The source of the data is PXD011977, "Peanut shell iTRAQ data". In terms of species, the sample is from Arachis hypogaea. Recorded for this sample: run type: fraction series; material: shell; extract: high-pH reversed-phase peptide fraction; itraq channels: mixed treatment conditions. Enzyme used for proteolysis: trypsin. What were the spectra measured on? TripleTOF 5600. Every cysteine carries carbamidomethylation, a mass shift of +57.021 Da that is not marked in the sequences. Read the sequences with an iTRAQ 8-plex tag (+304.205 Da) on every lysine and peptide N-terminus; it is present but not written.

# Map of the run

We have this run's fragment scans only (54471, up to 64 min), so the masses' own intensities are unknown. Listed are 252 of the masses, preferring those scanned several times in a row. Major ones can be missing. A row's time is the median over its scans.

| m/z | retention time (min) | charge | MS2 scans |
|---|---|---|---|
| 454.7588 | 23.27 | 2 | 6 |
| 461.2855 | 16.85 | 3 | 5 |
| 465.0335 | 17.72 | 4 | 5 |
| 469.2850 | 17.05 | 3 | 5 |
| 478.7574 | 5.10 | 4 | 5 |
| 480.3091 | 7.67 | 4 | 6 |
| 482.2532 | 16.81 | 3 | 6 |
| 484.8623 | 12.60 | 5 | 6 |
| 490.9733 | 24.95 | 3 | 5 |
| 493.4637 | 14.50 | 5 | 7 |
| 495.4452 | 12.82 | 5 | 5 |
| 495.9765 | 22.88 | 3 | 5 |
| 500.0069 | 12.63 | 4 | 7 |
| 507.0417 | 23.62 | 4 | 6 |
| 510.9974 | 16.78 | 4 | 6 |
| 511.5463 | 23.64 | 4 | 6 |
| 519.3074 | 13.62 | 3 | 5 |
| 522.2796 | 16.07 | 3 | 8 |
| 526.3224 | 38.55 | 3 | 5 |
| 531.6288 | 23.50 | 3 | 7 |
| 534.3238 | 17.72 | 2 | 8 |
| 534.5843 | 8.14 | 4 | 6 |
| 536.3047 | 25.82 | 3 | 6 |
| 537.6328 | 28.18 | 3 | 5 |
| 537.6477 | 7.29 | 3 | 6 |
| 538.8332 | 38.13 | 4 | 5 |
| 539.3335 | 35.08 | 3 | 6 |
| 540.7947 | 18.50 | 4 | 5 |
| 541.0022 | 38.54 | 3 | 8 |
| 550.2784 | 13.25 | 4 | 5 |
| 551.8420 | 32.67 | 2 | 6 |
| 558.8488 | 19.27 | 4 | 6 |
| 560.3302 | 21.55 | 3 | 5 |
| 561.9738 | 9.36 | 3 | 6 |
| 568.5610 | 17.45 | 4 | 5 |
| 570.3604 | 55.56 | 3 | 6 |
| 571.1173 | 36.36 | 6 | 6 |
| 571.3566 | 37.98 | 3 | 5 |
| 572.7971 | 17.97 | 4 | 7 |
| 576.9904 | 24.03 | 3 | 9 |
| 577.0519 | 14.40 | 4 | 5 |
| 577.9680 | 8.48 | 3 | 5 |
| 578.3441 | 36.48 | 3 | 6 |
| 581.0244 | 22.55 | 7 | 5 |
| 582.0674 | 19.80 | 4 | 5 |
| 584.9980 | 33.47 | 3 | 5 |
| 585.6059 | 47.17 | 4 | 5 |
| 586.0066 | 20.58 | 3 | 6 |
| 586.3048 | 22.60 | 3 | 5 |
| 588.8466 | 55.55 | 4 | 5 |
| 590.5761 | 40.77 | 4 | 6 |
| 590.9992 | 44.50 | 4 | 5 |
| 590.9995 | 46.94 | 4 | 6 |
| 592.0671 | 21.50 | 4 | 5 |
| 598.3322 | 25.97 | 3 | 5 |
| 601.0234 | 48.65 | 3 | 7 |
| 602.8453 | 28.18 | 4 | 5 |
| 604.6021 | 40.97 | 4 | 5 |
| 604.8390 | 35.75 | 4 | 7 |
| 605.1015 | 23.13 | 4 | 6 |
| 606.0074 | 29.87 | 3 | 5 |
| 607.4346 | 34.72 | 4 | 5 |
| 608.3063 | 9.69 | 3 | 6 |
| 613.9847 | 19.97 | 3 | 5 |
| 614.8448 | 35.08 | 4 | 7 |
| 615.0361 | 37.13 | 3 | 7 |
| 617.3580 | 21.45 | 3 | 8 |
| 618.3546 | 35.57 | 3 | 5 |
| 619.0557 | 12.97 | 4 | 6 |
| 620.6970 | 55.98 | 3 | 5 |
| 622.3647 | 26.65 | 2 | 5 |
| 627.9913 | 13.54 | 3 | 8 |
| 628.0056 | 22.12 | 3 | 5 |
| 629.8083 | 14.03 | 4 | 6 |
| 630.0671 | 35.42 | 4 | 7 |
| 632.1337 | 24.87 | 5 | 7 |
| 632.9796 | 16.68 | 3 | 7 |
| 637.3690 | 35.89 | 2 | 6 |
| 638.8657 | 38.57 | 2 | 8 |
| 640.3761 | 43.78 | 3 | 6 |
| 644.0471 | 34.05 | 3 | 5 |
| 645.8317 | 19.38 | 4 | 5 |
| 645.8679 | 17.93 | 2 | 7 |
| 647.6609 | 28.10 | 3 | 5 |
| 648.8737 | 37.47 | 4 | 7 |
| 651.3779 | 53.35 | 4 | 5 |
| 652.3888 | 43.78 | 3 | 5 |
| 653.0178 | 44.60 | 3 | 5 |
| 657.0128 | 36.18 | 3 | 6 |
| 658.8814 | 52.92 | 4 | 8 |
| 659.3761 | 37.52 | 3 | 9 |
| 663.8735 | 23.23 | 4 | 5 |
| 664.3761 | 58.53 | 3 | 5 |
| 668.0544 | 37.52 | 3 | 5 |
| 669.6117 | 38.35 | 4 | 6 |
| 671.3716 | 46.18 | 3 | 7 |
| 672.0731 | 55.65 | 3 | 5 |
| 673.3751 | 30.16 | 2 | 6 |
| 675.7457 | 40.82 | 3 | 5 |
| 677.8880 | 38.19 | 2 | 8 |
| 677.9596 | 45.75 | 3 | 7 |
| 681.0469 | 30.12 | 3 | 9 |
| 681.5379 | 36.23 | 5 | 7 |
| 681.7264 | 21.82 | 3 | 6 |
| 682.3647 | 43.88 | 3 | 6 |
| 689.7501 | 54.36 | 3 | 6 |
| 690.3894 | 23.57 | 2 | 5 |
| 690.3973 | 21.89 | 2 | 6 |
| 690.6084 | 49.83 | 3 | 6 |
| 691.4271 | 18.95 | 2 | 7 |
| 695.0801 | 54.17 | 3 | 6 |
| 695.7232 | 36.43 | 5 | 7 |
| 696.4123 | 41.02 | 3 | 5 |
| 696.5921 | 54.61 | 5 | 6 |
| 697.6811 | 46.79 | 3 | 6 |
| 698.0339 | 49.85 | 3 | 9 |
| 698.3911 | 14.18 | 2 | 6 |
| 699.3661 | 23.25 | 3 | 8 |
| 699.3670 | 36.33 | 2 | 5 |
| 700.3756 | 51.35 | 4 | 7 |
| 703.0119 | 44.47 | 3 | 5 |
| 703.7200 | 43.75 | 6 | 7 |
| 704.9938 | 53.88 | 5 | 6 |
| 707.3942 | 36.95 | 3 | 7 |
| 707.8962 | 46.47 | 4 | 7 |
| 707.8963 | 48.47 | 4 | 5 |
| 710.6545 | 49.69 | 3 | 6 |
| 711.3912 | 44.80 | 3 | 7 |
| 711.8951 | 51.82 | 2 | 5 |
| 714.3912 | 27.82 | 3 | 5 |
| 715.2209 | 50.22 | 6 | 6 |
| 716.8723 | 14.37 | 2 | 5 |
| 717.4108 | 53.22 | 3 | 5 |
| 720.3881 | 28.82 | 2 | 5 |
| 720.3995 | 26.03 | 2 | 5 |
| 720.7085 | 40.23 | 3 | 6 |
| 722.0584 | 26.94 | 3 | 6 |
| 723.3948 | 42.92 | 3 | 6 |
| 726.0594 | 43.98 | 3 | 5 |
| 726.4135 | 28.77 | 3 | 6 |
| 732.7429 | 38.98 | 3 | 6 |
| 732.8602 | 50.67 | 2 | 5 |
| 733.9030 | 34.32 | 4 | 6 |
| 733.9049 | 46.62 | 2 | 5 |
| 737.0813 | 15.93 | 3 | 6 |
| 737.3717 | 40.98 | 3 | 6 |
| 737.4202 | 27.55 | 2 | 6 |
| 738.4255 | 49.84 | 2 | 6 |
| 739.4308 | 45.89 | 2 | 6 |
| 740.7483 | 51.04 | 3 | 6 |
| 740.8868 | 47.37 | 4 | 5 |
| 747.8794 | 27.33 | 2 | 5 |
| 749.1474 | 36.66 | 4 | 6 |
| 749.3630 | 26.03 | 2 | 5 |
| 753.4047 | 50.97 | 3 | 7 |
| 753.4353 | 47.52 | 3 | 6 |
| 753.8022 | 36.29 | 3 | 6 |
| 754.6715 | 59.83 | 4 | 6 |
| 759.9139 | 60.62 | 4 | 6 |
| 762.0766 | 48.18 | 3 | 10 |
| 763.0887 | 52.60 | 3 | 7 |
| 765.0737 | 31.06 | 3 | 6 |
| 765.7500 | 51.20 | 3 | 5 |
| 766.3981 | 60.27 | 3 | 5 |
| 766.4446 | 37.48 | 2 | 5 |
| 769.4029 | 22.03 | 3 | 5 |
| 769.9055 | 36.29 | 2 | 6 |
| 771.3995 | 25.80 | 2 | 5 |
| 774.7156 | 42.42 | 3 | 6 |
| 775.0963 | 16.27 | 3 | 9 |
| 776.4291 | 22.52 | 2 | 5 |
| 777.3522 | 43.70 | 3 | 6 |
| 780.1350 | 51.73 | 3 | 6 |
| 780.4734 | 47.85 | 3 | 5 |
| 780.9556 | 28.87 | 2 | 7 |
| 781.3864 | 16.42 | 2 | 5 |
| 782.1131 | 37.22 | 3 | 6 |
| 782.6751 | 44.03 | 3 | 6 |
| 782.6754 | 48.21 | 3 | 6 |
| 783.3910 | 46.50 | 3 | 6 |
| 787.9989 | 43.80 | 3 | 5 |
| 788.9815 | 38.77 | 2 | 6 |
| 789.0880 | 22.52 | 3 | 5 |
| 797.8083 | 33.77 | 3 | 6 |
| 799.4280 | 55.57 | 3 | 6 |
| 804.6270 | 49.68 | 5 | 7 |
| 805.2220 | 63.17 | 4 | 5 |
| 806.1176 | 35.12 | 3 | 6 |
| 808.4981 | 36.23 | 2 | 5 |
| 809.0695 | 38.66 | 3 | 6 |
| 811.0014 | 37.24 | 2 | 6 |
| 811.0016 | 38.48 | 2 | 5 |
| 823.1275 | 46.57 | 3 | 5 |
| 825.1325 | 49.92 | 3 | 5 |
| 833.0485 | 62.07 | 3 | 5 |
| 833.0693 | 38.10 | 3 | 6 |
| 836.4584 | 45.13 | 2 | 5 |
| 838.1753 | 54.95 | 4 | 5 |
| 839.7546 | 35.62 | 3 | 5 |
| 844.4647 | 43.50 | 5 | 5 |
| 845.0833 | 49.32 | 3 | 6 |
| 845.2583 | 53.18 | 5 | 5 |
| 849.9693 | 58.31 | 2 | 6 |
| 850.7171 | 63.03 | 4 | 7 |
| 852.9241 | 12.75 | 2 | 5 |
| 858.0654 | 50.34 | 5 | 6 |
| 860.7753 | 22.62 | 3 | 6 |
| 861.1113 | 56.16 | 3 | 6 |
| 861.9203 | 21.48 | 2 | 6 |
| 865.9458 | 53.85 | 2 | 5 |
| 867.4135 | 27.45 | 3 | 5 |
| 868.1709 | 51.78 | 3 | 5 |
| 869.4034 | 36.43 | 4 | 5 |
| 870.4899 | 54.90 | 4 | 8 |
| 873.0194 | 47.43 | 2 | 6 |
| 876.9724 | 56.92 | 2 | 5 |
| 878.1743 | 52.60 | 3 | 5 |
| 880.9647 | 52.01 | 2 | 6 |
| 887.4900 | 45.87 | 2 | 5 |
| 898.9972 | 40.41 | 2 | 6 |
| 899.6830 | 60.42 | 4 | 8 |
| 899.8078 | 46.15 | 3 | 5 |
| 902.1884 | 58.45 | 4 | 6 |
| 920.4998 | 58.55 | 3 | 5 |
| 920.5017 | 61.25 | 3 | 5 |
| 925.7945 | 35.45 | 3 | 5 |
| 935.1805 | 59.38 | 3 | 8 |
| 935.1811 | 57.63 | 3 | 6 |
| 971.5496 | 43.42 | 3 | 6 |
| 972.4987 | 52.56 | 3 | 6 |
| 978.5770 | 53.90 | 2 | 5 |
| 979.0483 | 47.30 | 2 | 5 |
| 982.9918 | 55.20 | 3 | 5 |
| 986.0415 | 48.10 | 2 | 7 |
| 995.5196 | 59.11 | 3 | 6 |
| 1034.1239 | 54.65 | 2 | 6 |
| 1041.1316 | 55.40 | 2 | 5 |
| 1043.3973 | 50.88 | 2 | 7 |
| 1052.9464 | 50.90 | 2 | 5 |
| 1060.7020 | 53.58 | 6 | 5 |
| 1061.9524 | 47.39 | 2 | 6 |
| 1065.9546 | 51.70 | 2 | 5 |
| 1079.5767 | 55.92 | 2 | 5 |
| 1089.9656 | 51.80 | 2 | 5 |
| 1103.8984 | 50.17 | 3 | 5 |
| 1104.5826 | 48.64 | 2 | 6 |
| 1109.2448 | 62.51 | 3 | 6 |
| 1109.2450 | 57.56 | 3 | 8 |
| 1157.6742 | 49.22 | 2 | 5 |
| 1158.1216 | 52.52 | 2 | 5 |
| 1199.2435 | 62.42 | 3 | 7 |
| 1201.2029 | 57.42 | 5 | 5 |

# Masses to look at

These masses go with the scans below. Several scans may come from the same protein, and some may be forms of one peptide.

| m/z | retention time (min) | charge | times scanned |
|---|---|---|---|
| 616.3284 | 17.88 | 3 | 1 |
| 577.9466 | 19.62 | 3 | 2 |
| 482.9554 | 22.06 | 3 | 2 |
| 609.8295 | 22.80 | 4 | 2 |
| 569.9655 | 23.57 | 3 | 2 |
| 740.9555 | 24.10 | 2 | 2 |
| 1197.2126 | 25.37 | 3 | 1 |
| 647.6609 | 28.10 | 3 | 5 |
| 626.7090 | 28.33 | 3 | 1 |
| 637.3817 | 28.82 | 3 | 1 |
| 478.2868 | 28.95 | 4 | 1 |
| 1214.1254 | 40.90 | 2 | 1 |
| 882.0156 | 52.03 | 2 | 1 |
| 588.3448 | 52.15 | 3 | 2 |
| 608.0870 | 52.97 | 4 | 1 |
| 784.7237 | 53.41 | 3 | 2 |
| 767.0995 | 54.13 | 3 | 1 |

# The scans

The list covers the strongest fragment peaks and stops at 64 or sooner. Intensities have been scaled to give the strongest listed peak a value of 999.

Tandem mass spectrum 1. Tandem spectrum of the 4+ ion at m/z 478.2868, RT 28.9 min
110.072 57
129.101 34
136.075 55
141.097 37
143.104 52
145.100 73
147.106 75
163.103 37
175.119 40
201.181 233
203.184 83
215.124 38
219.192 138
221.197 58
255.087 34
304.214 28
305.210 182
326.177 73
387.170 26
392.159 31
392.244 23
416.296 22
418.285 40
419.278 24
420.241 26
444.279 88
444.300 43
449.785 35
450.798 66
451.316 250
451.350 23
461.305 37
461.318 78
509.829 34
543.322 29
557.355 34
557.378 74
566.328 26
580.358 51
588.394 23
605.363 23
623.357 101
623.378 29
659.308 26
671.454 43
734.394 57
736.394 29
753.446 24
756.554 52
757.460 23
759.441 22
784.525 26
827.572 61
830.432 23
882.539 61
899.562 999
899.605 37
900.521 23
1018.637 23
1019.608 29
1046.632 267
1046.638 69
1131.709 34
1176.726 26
Ions assigned: 451.316 = y(1), 623.357 = y(3), 461.318 = b(1), 671.454 = b(3), 784.525 = b(4), 899.562 = b(5), 1046.632 = b(6), 580.358 = b(7)++, 605.363 = y(3)-H2O, 734.394 = y(4)-NH3, 557.378 = b(2)-NH3, 882.539 = b(5)-NH3, 1018.637 = a(6), 305.210 = tag ion
Rank 1: RIPLDFLQGDK, 99%
Source protein: N-alpha-acetyltransferase (Ahy_B09g094773, A0A444XCT0)

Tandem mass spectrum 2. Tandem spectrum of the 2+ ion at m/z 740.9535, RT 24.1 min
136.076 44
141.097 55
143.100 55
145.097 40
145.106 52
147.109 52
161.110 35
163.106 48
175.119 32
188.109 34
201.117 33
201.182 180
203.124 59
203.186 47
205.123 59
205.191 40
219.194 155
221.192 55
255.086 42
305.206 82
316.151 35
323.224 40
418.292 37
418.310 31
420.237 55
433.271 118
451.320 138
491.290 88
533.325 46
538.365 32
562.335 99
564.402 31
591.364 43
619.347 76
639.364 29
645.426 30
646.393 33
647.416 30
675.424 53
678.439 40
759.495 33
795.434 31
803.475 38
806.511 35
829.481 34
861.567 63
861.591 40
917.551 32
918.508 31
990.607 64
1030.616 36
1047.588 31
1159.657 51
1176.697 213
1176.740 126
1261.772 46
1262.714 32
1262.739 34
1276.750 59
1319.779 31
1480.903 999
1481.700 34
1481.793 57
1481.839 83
Ions assigned: 451.320 = y(1), 564.402 = y(2), 678.439 = y(3), 806.511 = y(4), 990.607 = y(6), 491.290 = b(1), 562.335 = b(2), 675.424 = b(3), 803.475 = b(4), 1030.616 = b(6), 647.416 = a(3)
Rank 1: WALQNLK, 90%
Source protein: UspA domain-containing protein (Ahy_B07g086394, A0A444Y9X0)

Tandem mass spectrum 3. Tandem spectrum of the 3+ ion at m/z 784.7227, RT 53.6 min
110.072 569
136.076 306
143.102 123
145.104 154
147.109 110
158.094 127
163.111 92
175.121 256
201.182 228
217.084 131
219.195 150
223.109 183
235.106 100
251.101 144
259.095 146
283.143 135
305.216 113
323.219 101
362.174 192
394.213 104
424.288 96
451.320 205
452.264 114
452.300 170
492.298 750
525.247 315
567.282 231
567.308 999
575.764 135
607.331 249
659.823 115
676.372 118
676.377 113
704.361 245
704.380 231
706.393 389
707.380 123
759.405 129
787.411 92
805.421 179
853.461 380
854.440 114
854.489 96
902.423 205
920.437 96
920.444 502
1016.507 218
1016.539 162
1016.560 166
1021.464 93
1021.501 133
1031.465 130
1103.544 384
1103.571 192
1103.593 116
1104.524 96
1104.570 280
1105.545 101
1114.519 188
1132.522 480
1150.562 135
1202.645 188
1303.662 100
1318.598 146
Ions assigned: 175.121 = y(1), 492.298 = y(4), 607.331 = y(5), 706.393 = y(6), 853.461 = y(7), 1016.507 = y(8), 1103.544 = y(9), 1303.662 = y(11), 567.308 = b(2), 704.361 = b(3), 805.421 = b(4), 920.444 = b(5), 525.247 = b(6)++, 575.764 = b(7)++, 158.094 = y(1)-NH3, 787.411 = b(4)-H2O, 394.213 = b(4)-H2O++, 902.423 = b(5)-H2O, 1031.465 = b(6)-H2O, 1132.522 = b(7)-H2O, 1318.598 = b(9)-H2O, 659.823 = b(9)-H2O++, 424.288 = a(1), 676.372 = a(3), 217.084 = internal TD, 362.174 = internal FVD, 110.072 = imm H, 136.076 = imm Y
Rank 1: FDHTDETVSYFVDFLGR, 99%
Source protein: Pentacotripeptide-repeat region of PRORP domain-containing protein (Ahy_B01g056605, A0A445AZ87)

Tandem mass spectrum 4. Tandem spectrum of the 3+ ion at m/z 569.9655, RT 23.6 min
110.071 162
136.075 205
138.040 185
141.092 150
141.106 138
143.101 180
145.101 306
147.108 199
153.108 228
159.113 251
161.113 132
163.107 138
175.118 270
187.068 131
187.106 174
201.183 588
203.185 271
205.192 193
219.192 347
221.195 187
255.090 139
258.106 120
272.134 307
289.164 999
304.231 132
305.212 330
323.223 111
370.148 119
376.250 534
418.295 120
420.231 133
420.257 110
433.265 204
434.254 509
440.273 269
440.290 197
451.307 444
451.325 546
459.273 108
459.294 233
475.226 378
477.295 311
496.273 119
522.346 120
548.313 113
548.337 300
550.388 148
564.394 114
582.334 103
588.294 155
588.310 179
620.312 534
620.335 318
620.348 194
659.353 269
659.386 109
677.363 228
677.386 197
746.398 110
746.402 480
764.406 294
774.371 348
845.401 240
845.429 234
Ions assigned: 175.118 = y(1), 289.164 = y(2), 475.226 = y(4), 588.310 = y(5), 659.353 = y(6), 774.371 = y(7), 845.401 = y(8), 376.250 = b(1), 477.295 = b(2), 548.337 = b(3), 677.386 = b(4), 764.406 = b(5), 272.134 = y(2)-NH3, 459.294 = b(2)-H2O, 746.398 = b(5)-H2O, 258.106 = internal ADA, 305.212 = tag ion
Rank 1: ATAESVADAIADNR, 99%
Source protein: AtTam37 zinc finger domain-containing protein (Ahy_B08g092584, A0A444Y473)

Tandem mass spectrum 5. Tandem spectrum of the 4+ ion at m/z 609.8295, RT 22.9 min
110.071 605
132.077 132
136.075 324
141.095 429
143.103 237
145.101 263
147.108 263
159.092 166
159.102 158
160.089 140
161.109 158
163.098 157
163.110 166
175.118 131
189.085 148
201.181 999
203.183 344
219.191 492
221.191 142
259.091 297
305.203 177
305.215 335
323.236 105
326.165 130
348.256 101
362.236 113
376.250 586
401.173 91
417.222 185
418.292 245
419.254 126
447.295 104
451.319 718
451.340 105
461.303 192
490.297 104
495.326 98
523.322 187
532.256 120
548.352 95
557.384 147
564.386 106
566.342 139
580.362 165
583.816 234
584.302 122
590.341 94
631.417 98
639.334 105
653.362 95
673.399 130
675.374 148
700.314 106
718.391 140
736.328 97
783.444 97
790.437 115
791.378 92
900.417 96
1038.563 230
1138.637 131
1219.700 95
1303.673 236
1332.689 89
Ions assigned: 451.319 = y(1), 580.362 = y(2), 376.250 = b(1), 523.322 = b(2), 1038.563 = b(6), 583.816 = b(7)++, 1303.673 = b(8), 348.256 = a(1), 495.326 = a(2), 110.071 = imm H, 305.215 = tag ion
Rank 1: AFPFRDQHFFASTEK, 99%
Source protein: NAD-dependent epimerase/dehydratase domain-containing protein (Ahy_A02g009633, A0A445EHL4)

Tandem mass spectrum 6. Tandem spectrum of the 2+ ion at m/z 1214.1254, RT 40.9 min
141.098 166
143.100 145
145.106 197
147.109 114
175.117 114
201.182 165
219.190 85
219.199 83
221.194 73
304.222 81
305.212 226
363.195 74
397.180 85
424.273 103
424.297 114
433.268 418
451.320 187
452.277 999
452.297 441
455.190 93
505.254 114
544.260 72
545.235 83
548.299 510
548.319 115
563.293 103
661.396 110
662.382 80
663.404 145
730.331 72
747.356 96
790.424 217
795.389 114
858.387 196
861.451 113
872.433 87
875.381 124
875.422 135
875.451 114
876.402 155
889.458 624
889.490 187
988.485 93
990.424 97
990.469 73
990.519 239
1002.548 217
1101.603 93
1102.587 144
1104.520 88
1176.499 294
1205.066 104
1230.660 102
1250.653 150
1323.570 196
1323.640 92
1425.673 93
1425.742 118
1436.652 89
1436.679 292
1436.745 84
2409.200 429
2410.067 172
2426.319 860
Ions assigned: 175.117 = y(1), 563.293 = y(5), 889.458 = y(9), 1002.548 = y(10), 1101.603 = y(11), 1230.660 = y(12), 988.485 = y(20)++, 452.277 = b(1), 1425.673 = b(11), 872.433 = y(9)-NH3, 305.212 = tag ion
Rank 1: FPGANDFGSEVIPGATSIGMR, 90%
Source protein: Glucose-1-phosphate adenylyltransferase (Ahy_B07g088868, A0A444YFQ5)
Likely co-fragmented peptide: QDIEAELFGEDQNQSWGR (2+, m/z 1213.59): 548.299 = b(2), 790.424 = b(4), 861.451 = b(5), 1176.499 = y(10), 1250.653 = b(8), 1323.570 = y(11), 1436.652 = y(12)

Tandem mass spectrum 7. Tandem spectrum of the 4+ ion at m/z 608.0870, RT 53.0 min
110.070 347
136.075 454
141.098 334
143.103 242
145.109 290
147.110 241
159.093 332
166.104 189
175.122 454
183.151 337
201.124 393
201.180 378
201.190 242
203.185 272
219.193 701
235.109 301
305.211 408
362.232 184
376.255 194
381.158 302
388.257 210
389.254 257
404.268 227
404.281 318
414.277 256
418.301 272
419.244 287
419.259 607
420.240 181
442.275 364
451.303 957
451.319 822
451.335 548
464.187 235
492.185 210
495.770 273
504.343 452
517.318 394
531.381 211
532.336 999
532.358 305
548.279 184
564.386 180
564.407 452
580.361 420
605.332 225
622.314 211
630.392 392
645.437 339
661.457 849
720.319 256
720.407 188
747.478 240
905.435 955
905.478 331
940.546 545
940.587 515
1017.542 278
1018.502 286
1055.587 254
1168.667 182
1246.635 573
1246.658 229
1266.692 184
Ions assigned: 451.319 = y(1), 564.407 = y(2), 661.457 = y(3), 442.275 = b(1), 605.332 = b(2), 905.435 = b(5), 1246.635 = b(8), 414.277 = a(1), 110.070 = imm H, 136.075 = imm Y, 305.211 = tag ion
Rank 1: HYGQDIIDFFDLPIK, 99%
Source protein: AtTam37 zinc finger domain-containing protein (Ahy_B08g092584, A0A444Y473)

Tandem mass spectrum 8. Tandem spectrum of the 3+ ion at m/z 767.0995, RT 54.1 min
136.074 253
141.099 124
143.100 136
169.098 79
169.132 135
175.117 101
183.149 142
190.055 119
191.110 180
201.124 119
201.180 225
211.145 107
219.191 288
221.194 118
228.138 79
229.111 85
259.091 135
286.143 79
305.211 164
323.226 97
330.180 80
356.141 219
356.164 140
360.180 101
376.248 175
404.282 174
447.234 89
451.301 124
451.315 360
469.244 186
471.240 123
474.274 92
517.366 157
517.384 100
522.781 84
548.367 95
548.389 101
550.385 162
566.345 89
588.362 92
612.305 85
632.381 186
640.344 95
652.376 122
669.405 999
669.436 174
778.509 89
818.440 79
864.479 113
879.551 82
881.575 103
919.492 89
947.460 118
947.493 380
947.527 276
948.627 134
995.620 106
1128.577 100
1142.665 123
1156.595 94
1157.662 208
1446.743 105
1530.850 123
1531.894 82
Ions assigned: 175.117 = y(1), 669.405 = y(7), 1142.665 = y(11), 404.282 = b(1), 517.366 = b(2), 632.381 = b(3), 818.440 = b(5), 947.493 = b(6), 652.376 = y(7)-NH3, 356.141 = internal EEP, 305.211 = tag ion
Rank 1: VLN(deam)GEEPIFNIVPVIGAGR, 85%
Source protein: Diphthine--ammonia ligase (Ahy_A06g029092, A0A445CSH4)

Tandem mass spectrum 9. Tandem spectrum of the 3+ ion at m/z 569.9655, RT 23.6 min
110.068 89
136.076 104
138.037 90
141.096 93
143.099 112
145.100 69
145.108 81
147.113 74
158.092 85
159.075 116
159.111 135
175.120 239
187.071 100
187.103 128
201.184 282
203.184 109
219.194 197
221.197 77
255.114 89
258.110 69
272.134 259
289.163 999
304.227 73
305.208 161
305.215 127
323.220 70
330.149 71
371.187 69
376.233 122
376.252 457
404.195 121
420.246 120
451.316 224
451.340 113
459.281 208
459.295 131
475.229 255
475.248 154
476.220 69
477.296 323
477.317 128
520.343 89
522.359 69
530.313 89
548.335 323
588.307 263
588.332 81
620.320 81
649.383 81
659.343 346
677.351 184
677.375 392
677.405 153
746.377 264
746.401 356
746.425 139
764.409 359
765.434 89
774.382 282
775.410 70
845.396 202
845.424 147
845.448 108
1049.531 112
Same precursor as scan 4 and at about the same time. Recurring here: scan 4's b(4), b(5), y(1), y(2), y(4), y(5), y(6) and y(7).
Ions assigned: 175.120 = y(1), 289.163 = y(2), 404.195 = y(3), 475.229 = y(4), 588.307 = y(5), 659.343 = y(6), 774.382 = y(7), 845.424 = y(8), 376.252 = b(1), 477.296 = b(2), 548.335 = b(3), 677.375 = b(4), 764.409 = b(5), 1049.531 = b(8), 158.092 = y(1)-NH3, 272.134 = y(2)-NH3, 459.281 = b(2)-H2O, 530.313 = b(3)-H2O, 746.401 = b(5)-H2O, 520.343 = a(3), 649.383 = a(4), 159.075 = internal AD-CO, 187.071 = internal AD, 258.110 = internal ADA, 305.215 = tag ion
Rank 1: ATAESVADAIADNR, 99%
Source protein: AtTam37 zinc finger domain-containing protein (Ahy_B08g092584, A0A444Y473)

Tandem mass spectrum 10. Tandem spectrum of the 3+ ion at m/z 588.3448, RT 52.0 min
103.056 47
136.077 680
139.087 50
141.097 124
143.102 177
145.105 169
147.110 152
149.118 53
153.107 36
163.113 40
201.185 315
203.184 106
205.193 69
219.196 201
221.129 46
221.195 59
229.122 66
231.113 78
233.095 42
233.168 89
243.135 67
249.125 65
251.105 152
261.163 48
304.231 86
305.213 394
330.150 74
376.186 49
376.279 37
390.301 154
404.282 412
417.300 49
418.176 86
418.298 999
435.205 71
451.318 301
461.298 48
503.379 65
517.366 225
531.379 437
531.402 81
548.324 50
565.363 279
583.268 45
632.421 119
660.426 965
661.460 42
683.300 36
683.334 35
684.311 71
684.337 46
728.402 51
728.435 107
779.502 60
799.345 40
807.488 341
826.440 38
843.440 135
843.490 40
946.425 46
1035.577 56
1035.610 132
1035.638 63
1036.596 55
Ions assigned: 451.318 = y(1), 565.363 = y(2), 728.435 = y(3), 843.440 = y(4), 418.298 = b(1), 531.379 = b(2), 660.426 = b(3), 807.488 = b(4), 1035.610 = b(6), 548.324 = y(2)-NH3, 826.440 = y(4)-NH3, 390.301 = a(1), 503.379 = a(2), 632.421 = a(3), 779.502 = a(4), 243.135 = internal LE, 261.163 = internal FL, 376.186 = internal FLD, 136.077 = imm Y, 305.213 = tag ion
Rank 1: ILEFLDYNK, 99%
Source protein: protein disulfide-isomerase (Ahy_A07g037335, A0A444Y916)

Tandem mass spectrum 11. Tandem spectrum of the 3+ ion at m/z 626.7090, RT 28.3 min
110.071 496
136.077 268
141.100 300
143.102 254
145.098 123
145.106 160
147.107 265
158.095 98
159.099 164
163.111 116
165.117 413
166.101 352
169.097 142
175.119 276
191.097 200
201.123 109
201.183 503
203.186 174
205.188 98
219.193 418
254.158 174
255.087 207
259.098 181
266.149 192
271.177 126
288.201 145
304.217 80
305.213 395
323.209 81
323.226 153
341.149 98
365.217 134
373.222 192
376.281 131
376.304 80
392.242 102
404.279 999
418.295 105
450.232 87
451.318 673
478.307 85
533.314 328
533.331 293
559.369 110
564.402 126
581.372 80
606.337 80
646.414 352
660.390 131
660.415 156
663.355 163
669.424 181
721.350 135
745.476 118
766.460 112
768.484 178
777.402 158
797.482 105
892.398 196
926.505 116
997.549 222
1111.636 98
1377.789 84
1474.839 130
Ions assigned: 175.119 = y(1), 288.201 = y(2), 660.415 = y(6), 926.505 = y(8), 997.549 = y(9), 1377.789 = y(13), 1474.839 = y(14), 404.279 = b(1), 669.424 = b(4), 768.484 = b(5), 660.390 = b(10)++, 158.095 = y(1)-NH3, 271.177 = y(2)-NH3, 376.281 = a(1), 266.149 = internal PPA, 365.217 = internal PPAV, 478.307 = internal PPAVI, 110.071 = imm H, 305.213 = tag ion
Rank 1: VPPAVIAEHTVTALR, 99%
Source protein: Fructose-bisphosphate aldolase (Ahy_A07g031104, A0A445C2V5)

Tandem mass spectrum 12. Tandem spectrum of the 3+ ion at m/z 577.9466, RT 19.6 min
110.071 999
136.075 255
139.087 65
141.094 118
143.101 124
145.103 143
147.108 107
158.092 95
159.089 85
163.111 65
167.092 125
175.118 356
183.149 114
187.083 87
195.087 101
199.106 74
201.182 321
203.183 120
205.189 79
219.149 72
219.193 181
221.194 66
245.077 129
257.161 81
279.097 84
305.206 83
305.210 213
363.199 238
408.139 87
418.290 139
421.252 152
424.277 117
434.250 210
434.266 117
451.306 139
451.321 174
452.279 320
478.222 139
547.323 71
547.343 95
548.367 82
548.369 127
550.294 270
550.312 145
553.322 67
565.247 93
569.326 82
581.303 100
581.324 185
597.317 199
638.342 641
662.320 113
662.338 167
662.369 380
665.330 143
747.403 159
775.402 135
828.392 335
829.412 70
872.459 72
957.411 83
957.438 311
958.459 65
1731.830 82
Ions assigned: 175.118 = y(1), 421.252 = y(3), 550.294 = y(4), 665.330 = y(5), 828.392 = y(6), 957.438 = y(7), 452.279 = b(1), 581.324 = b(2), 638.342 = b(3), 775.402 = b(4), 158.092 = y(1)-NH3, 257.161 = y(2)-NH3, 553.322 = a(2), 747.403 = a(4), 1731.830 = prec, 167.092 = internal GH-CO, 195.087 = internal GH, 245.077 = internal DE, 279.097 = internal YD, 408.139 = internal EYD, 110.071 = imm H, 136.075 = imm Y, 305.210 = tag ion
Rank 1: FEGHEYDEFVR, 99%
Source protein: protein disulfide-isomerase (Ahy_A07g037335, A0A444Y916)

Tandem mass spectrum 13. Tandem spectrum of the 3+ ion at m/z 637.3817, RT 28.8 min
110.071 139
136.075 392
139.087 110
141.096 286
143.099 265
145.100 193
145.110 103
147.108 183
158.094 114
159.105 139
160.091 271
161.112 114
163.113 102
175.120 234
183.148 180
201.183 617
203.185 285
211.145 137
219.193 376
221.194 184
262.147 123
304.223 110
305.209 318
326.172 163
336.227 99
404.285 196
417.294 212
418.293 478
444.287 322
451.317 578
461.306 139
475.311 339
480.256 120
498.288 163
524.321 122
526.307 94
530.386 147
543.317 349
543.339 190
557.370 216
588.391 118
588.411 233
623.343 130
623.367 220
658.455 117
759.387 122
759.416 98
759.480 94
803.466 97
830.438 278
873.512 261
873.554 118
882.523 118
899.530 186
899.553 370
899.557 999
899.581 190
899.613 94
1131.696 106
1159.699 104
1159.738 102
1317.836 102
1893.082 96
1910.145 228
The same neutral mass as scan 1, at another charge and at about the same time. Recurring here: scan 1's b(1), b(5), y(1) and y(3).
Ions assigned: 451.317 = y(1), 623.367 = y(3), 461.306 = b(1), 336.227 = b(3)++, 899.557 = b(5), 1159.699 = b(7), 557.370 = b(2)-NH3, 882.523 = b(5)-NH3, 305.209 = tag ion
Rank 1: RIPLDFLQGDK, 99%
Source protein: N-alpha-acetyltransferase (Ahy_B09g094773, A0A444XCT0)

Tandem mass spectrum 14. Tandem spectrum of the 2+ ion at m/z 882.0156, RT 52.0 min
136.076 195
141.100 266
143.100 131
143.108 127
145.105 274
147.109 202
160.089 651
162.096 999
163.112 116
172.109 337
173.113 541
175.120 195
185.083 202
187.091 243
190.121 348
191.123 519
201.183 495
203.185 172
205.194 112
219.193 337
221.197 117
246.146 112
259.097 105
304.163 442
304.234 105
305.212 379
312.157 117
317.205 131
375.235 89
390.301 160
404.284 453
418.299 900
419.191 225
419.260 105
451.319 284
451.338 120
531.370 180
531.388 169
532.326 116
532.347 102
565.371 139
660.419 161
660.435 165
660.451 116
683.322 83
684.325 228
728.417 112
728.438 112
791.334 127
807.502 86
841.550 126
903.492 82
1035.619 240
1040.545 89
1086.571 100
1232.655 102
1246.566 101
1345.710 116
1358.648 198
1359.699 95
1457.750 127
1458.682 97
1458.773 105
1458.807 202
The same neutral mass as scan 10, in a different charge state and at about the same time. The peaks in common include scan 10's b(1), b(2), b(3), b(4), b(6), y(1) and y(2).
Ions assigned: 451.319 = y(1), 565.371 = y(2), 728.417 = y(3), 1232.655 = y(7), 1345.710 = y(8), 418.299 = b(1), 531.388 = b(2), 660.419 = b(3), 807.502 = b(4), 1035.619 = b(6), 1086.571 = y(6)-NH3, 390.301 = a(1), 136.076 = imm Y, 305.212 = tag ion
Rank 1: ILEFLDYNK, 99%
Source protein: protein disulfide-isomerase (Ahy_A07g037335, A0A444Y916)

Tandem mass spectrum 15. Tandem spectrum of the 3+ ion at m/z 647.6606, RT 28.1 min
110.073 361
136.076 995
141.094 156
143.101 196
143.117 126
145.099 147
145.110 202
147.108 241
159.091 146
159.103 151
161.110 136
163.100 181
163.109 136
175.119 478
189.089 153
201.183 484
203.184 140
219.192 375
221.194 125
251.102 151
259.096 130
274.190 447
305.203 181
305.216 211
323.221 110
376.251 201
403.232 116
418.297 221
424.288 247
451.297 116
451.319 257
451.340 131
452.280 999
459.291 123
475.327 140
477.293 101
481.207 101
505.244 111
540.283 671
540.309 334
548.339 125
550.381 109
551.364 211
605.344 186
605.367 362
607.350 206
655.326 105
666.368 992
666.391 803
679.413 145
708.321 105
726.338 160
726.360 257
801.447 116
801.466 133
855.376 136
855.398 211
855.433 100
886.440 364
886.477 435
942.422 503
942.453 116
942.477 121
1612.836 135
Ions assigned: 175.119 = y(1), 274.190 = y(2), 403.232 = y(3), 540.283 = y(4), 655.326 = y(5), 726.360 = y(6), 855.398 = y(7), 942.422 = y(8), 452.280 = b(1), 666.368 = b(3), 886.477 = b(5), 424.288 = a(1), 481.207 = internal DHEV, 110.073 = imm H, 136.076 = imm Y
Rank 1: FVDYGLSEADHEVR, 99%
Source protein: Serine hydroxymethyltransferase (Ahy_A10g051287, A0A445BCA2)

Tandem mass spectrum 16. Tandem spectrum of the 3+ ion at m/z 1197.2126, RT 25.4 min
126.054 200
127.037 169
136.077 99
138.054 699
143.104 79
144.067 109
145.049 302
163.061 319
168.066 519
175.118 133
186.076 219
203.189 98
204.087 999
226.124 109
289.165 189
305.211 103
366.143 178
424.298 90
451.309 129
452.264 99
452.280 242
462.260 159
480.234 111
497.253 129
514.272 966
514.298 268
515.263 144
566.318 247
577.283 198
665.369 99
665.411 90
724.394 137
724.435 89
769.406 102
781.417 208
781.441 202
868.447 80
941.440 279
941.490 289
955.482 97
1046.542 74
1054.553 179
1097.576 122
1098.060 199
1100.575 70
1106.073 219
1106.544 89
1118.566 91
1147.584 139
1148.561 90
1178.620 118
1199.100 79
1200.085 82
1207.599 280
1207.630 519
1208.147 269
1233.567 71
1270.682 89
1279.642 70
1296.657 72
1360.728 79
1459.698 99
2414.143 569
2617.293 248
Ions assigned: 175.118 = y(1), 289.165 = y(3), 514.272 = y(5), 781.441 = y(8), 1054.553 = y(10), 1296.657 = y(12), 1459.698 = y(13), 452.280 = b(1), 566.318 = b(2), 1270.682 = b(8), 497.253 = y(5)-NH3, 1279.642 = y(12)-NH3, 138.054 = HexNAc fragment oxonium, 144.067 = HexNAc fragment oxonium, 168.066 = HexNAc-2H2O oxonium, 186.076 = HexNAc-H2O oxonium, 204.087 = HexNAc oxonium, 366.143 = HexHexNAc oxonium, 1106.073 = Y0++, 1207.599 = Y1++, 2617.293 = Y2, 136.077 = imm Y, 305.211 = tag ion
Rank 1: FN(HexNAc2Hex6)VSYNQLCGPIPQGGR, 90%
Source protein: Leucine-rich repeat-containing N-terminal plant-type domain-containing protein (Ahy_A03g010486, A0A445DM99)

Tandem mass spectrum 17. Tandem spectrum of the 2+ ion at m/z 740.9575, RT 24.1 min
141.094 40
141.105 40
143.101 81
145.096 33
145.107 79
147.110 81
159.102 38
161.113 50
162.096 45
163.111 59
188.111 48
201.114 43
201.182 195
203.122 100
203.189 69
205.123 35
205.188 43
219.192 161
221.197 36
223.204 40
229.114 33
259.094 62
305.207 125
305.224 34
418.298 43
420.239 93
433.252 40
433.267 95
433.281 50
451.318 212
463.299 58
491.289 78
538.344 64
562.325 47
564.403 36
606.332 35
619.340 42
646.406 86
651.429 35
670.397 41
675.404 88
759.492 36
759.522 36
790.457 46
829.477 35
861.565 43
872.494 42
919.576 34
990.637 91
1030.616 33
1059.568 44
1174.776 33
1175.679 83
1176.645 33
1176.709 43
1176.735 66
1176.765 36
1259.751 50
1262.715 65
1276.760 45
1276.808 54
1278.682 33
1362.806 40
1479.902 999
The same precursor as scan 2 and at about the same time. The peaks in common include scan 2's b(1), b(2), b(6), y(1) and y(2).
Ions assigned: 451.318 = y(1), 564.403 = y(2), 919.576 = y(5), 990.637 = y(6), 491.289 = b(1), 562.325 = b(2), 675.404 = b(3), 1030.616 = b(6), 463.299 = a(1)
Rank 1: WALQNLK, 90%
Source protein: UspA domain-containing protein (Ahy_B07g086394, A0A444Y9X0)

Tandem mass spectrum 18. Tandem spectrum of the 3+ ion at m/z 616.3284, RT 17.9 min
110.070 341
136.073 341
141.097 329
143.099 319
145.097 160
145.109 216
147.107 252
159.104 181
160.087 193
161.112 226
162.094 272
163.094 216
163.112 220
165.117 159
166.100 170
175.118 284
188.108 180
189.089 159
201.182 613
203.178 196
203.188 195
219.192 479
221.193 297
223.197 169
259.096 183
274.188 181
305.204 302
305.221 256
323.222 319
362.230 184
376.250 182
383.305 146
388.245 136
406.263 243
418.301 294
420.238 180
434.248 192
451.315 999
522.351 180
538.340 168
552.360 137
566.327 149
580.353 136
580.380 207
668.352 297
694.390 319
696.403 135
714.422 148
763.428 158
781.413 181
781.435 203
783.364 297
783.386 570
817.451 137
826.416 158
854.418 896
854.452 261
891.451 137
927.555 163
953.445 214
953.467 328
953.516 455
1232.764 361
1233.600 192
Ions assigned: 451.315 = y(1), 580.353 = y(2), 694.390 = y(3), 781.435 = y(4), 406.263 = b(1), 668.352 = b(3), 783.386 = b(4), 854.418 = b(5), 763.428 = y(4)-H2O, 826.416 = a(5)
Rank 1: TFDDAVLSNEK, 90%
Source protein: protein disulfide-isomerase (Ahy_A07g037335, A0A444Y916)

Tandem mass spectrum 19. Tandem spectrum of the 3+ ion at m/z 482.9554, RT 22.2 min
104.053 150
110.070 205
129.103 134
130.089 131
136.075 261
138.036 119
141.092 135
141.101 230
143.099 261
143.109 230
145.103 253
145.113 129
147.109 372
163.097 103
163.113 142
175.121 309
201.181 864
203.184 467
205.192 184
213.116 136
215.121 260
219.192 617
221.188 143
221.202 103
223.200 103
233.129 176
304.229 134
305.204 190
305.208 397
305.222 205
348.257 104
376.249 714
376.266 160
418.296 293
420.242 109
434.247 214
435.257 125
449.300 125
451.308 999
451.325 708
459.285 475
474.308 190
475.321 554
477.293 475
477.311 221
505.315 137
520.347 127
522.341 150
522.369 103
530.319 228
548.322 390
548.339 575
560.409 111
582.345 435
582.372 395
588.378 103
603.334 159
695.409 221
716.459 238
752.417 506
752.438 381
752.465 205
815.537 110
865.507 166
Ions assigned: 451.325 = y(1), 752.465 = y(4), 376.249 = b(1), 477.293 = b(2), 548.339 = b(3), 695.409 = b(4), 752.417 = b(5), 865.507 = b(6), 459.285 = b(2)-H2O, 530.319 = b(3)-H2O, 348.257 = a(1), 449.300 = a(2), 520.347 = a(3), 104.053 = imm M
Rank 1: ATAFGLMK, 99%
Source protein: Glucose-1-phosphate adenylyltransferase (Ahy_B07g088868, A0A444YFQ5)

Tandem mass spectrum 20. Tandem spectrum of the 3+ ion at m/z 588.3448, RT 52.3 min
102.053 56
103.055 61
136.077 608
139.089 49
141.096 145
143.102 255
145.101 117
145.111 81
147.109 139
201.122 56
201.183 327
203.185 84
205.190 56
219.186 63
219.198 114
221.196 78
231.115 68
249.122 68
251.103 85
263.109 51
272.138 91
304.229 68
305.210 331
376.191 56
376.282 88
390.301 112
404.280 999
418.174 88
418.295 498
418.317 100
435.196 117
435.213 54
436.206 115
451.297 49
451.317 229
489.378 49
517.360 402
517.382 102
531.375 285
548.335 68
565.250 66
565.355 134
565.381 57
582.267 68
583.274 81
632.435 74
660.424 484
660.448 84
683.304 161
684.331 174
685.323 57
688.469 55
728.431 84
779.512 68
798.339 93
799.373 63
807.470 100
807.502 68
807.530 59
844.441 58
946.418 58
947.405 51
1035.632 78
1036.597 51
The same precursor as scan 10 and at about the same time. The peaks in common include scan 10's b(1), b(2), b(3), b(4), y(1), y(2) and y(3).
Ions assigned: 451.317 = y(1), 565.355 = y(2), 728.431 = y(3), 418.295 = b(1), 531.375 = b(2), 660.424 = b(3), 807.502 = b(4), 548.335 = y(2)-NH3, 390.301 = a(1), 632.435 = a(3), 102.053 = imm E, 136.077 = imm Y, 305.210 = tag ion
Rank 1: ILEFLDYNK, 99%
Source protein: protein disulfide-isomerase (Ahy_A07g037335, A0A444Y916)

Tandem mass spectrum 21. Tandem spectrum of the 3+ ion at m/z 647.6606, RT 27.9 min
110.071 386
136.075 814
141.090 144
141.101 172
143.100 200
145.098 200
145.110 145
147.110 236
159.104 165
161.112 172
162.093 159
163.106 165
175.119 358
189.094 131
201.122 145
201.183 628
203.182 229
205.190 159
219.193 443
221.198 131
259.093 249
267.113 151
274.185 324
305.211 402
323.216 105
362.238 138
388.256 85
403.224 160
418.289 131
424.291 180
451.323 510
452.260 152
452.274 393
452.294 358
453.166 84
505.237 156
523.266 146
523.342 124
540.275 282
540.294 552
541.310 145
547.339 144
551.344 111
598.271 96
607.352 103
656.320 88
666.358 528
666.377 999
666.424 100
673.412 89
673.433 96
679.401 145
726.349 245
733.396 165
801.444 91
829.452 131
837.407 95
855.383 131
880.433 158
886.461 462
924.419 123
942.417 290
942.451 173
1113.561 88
Same precursor as scan 15 and at about the same time. The peaks in common include that scan's b(5), y(1), y(2), y(3), y(4), y(6), y(7) and y(8).
Ions assigned: 175.119 = y(1), 274.185 = y(2), 403.224 = y(3), 540.294 = y(4), 726.349 = y(6), 855.383 = y(7), 942.417 = y(8), 452.274 = b(1), 551.344 = b(2), 666.377 = b(3), 829.452 = b(4), 886.461 = b(5), 523.266 = y(4)-NH3, 924.419 = y(8)-H2O, 424.291 = a(1), 523.342 = a(2), 801.444 = a(4), 453.166 = internal EADH, 110.071 = imm H, 136.075 = imm Y, 305.211 = tag ion
Rank 1: FVDYGLSEADHEVR, 99%
Source protein: Serine hydroxymethyltransferase (Ahy_A10g051287, A0A445BCA2)

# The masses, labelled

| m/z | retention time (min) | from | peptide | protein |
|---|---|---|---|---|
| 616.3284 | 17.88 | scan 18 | TFDDAVLSNEK | protein disulfide-isomerase (A0A444Y916) |
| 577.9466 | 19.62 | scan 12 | FEGHEYDEFVR | protein disulfide-isomerase (A0A444Y916) |
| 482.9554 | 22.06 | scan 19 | ATAFGLMK | Glucose-1-phosphate adenylyltransferase (A0A444YFQ5) |
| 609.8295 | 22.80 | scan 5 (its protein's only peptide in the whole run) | AFPFRDQHFFASTEK | NAD-dependent epimerase/dehydratase domain-containing protein (A0A445EHL4) (rests on one peptide) |
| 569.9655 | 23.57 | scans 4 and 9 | ATAESVADAIADNR | AtTam37 zinc finger domain-containing protein (A0A444Y473) |
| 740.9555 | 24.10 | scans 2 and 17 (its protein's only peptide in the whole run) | WALQNLK | UspA domain-containing protein (A0A444Y9X0) (rests on one peptide) |
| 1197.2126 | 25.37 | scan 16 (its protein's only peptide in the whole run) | FN(HexNAc2Hex6)VSYNQLCGPIPQGGR | Leucine-rich repeat-containing N-terminal plant-type domain-containing protein (A0A445DM99) (rests on one peptide) |
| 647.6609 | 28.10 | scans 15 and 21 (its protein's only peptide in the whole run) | FVDYGLSEADHEVR | Serine hydroxymethyltransferase (A0A445BCA2) (rests on one peptide) |
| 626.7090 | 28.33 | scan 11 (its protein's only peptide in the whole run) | VPPAVIAEHTVTALR | Fructose-bisphosphate aldolase (A0A445C2V5) (rests on one peptide) |
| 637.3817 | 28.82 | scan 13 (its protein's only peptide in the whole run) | RIPLDFLQGDK | N-alpha-acetyltransferase (A0A444XCT0) (rests on one peptide) |
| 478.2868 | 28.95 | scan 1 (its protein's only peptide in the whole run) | RIPLDFLQGDK | N-alpha-acetyltransferase (A0A444XCT0) (rests on one peptide) |
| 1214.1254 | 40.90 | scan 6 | FPGANDFGSEVIPGATSIGMR | Glucose-1-phosphate adenylyltransferase (A0A444YFQ5) |
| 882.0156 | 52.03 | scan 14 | ILEFLDYNK | protein disulfide-isomerase (A0A444Y916) |
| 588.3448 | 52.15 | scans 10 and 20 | ILEFLDYNK | protein disulfide-isomerase (A0A444Y916) |
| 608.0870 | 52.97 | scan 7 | HYGQDIIDFFDLPIK | AtTam37 zinc finger domain-containing protein (A0A444Y473) |
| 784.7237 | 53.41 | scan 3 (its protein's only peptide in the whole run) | FDHTDETVSYFVDFLGR | Pentacotripeptide-repeat region of PRORP domain-containing protein (A0A445AZ87) (rests on one peptide) |
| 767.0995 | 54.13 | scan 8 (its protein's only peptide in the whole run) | VLN(deam)GEEPIFNIVPVIGAGR | Diphthine--ammonia ligase (A0A445CSH4) (rests on one peptide) |

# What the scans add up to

- Scans 4, 7 and 9: 2 peptides of AtTam37 zinc finger domain-containing protein (Ahy_B08g092584, A0A444Y473). These scans cover residues 24-38 and 132-145 of its 420 residues.
- Scans 6 and 19: 2 peptides of Glucose-1-phosphate adenylyltransferase (Ahy_B07g088868, A0A444YFQ5). These scans cover residues 248-255 and 318-338 of its 521 residues.
- Scans 10, 12, 14, 18 and 20: 3 peptides of protein disulfide-isomerase (Ahy_A07g037335, A0A444Y916). These scans cover residues 220-230, 285-293 and 432-442 of its 541 residues.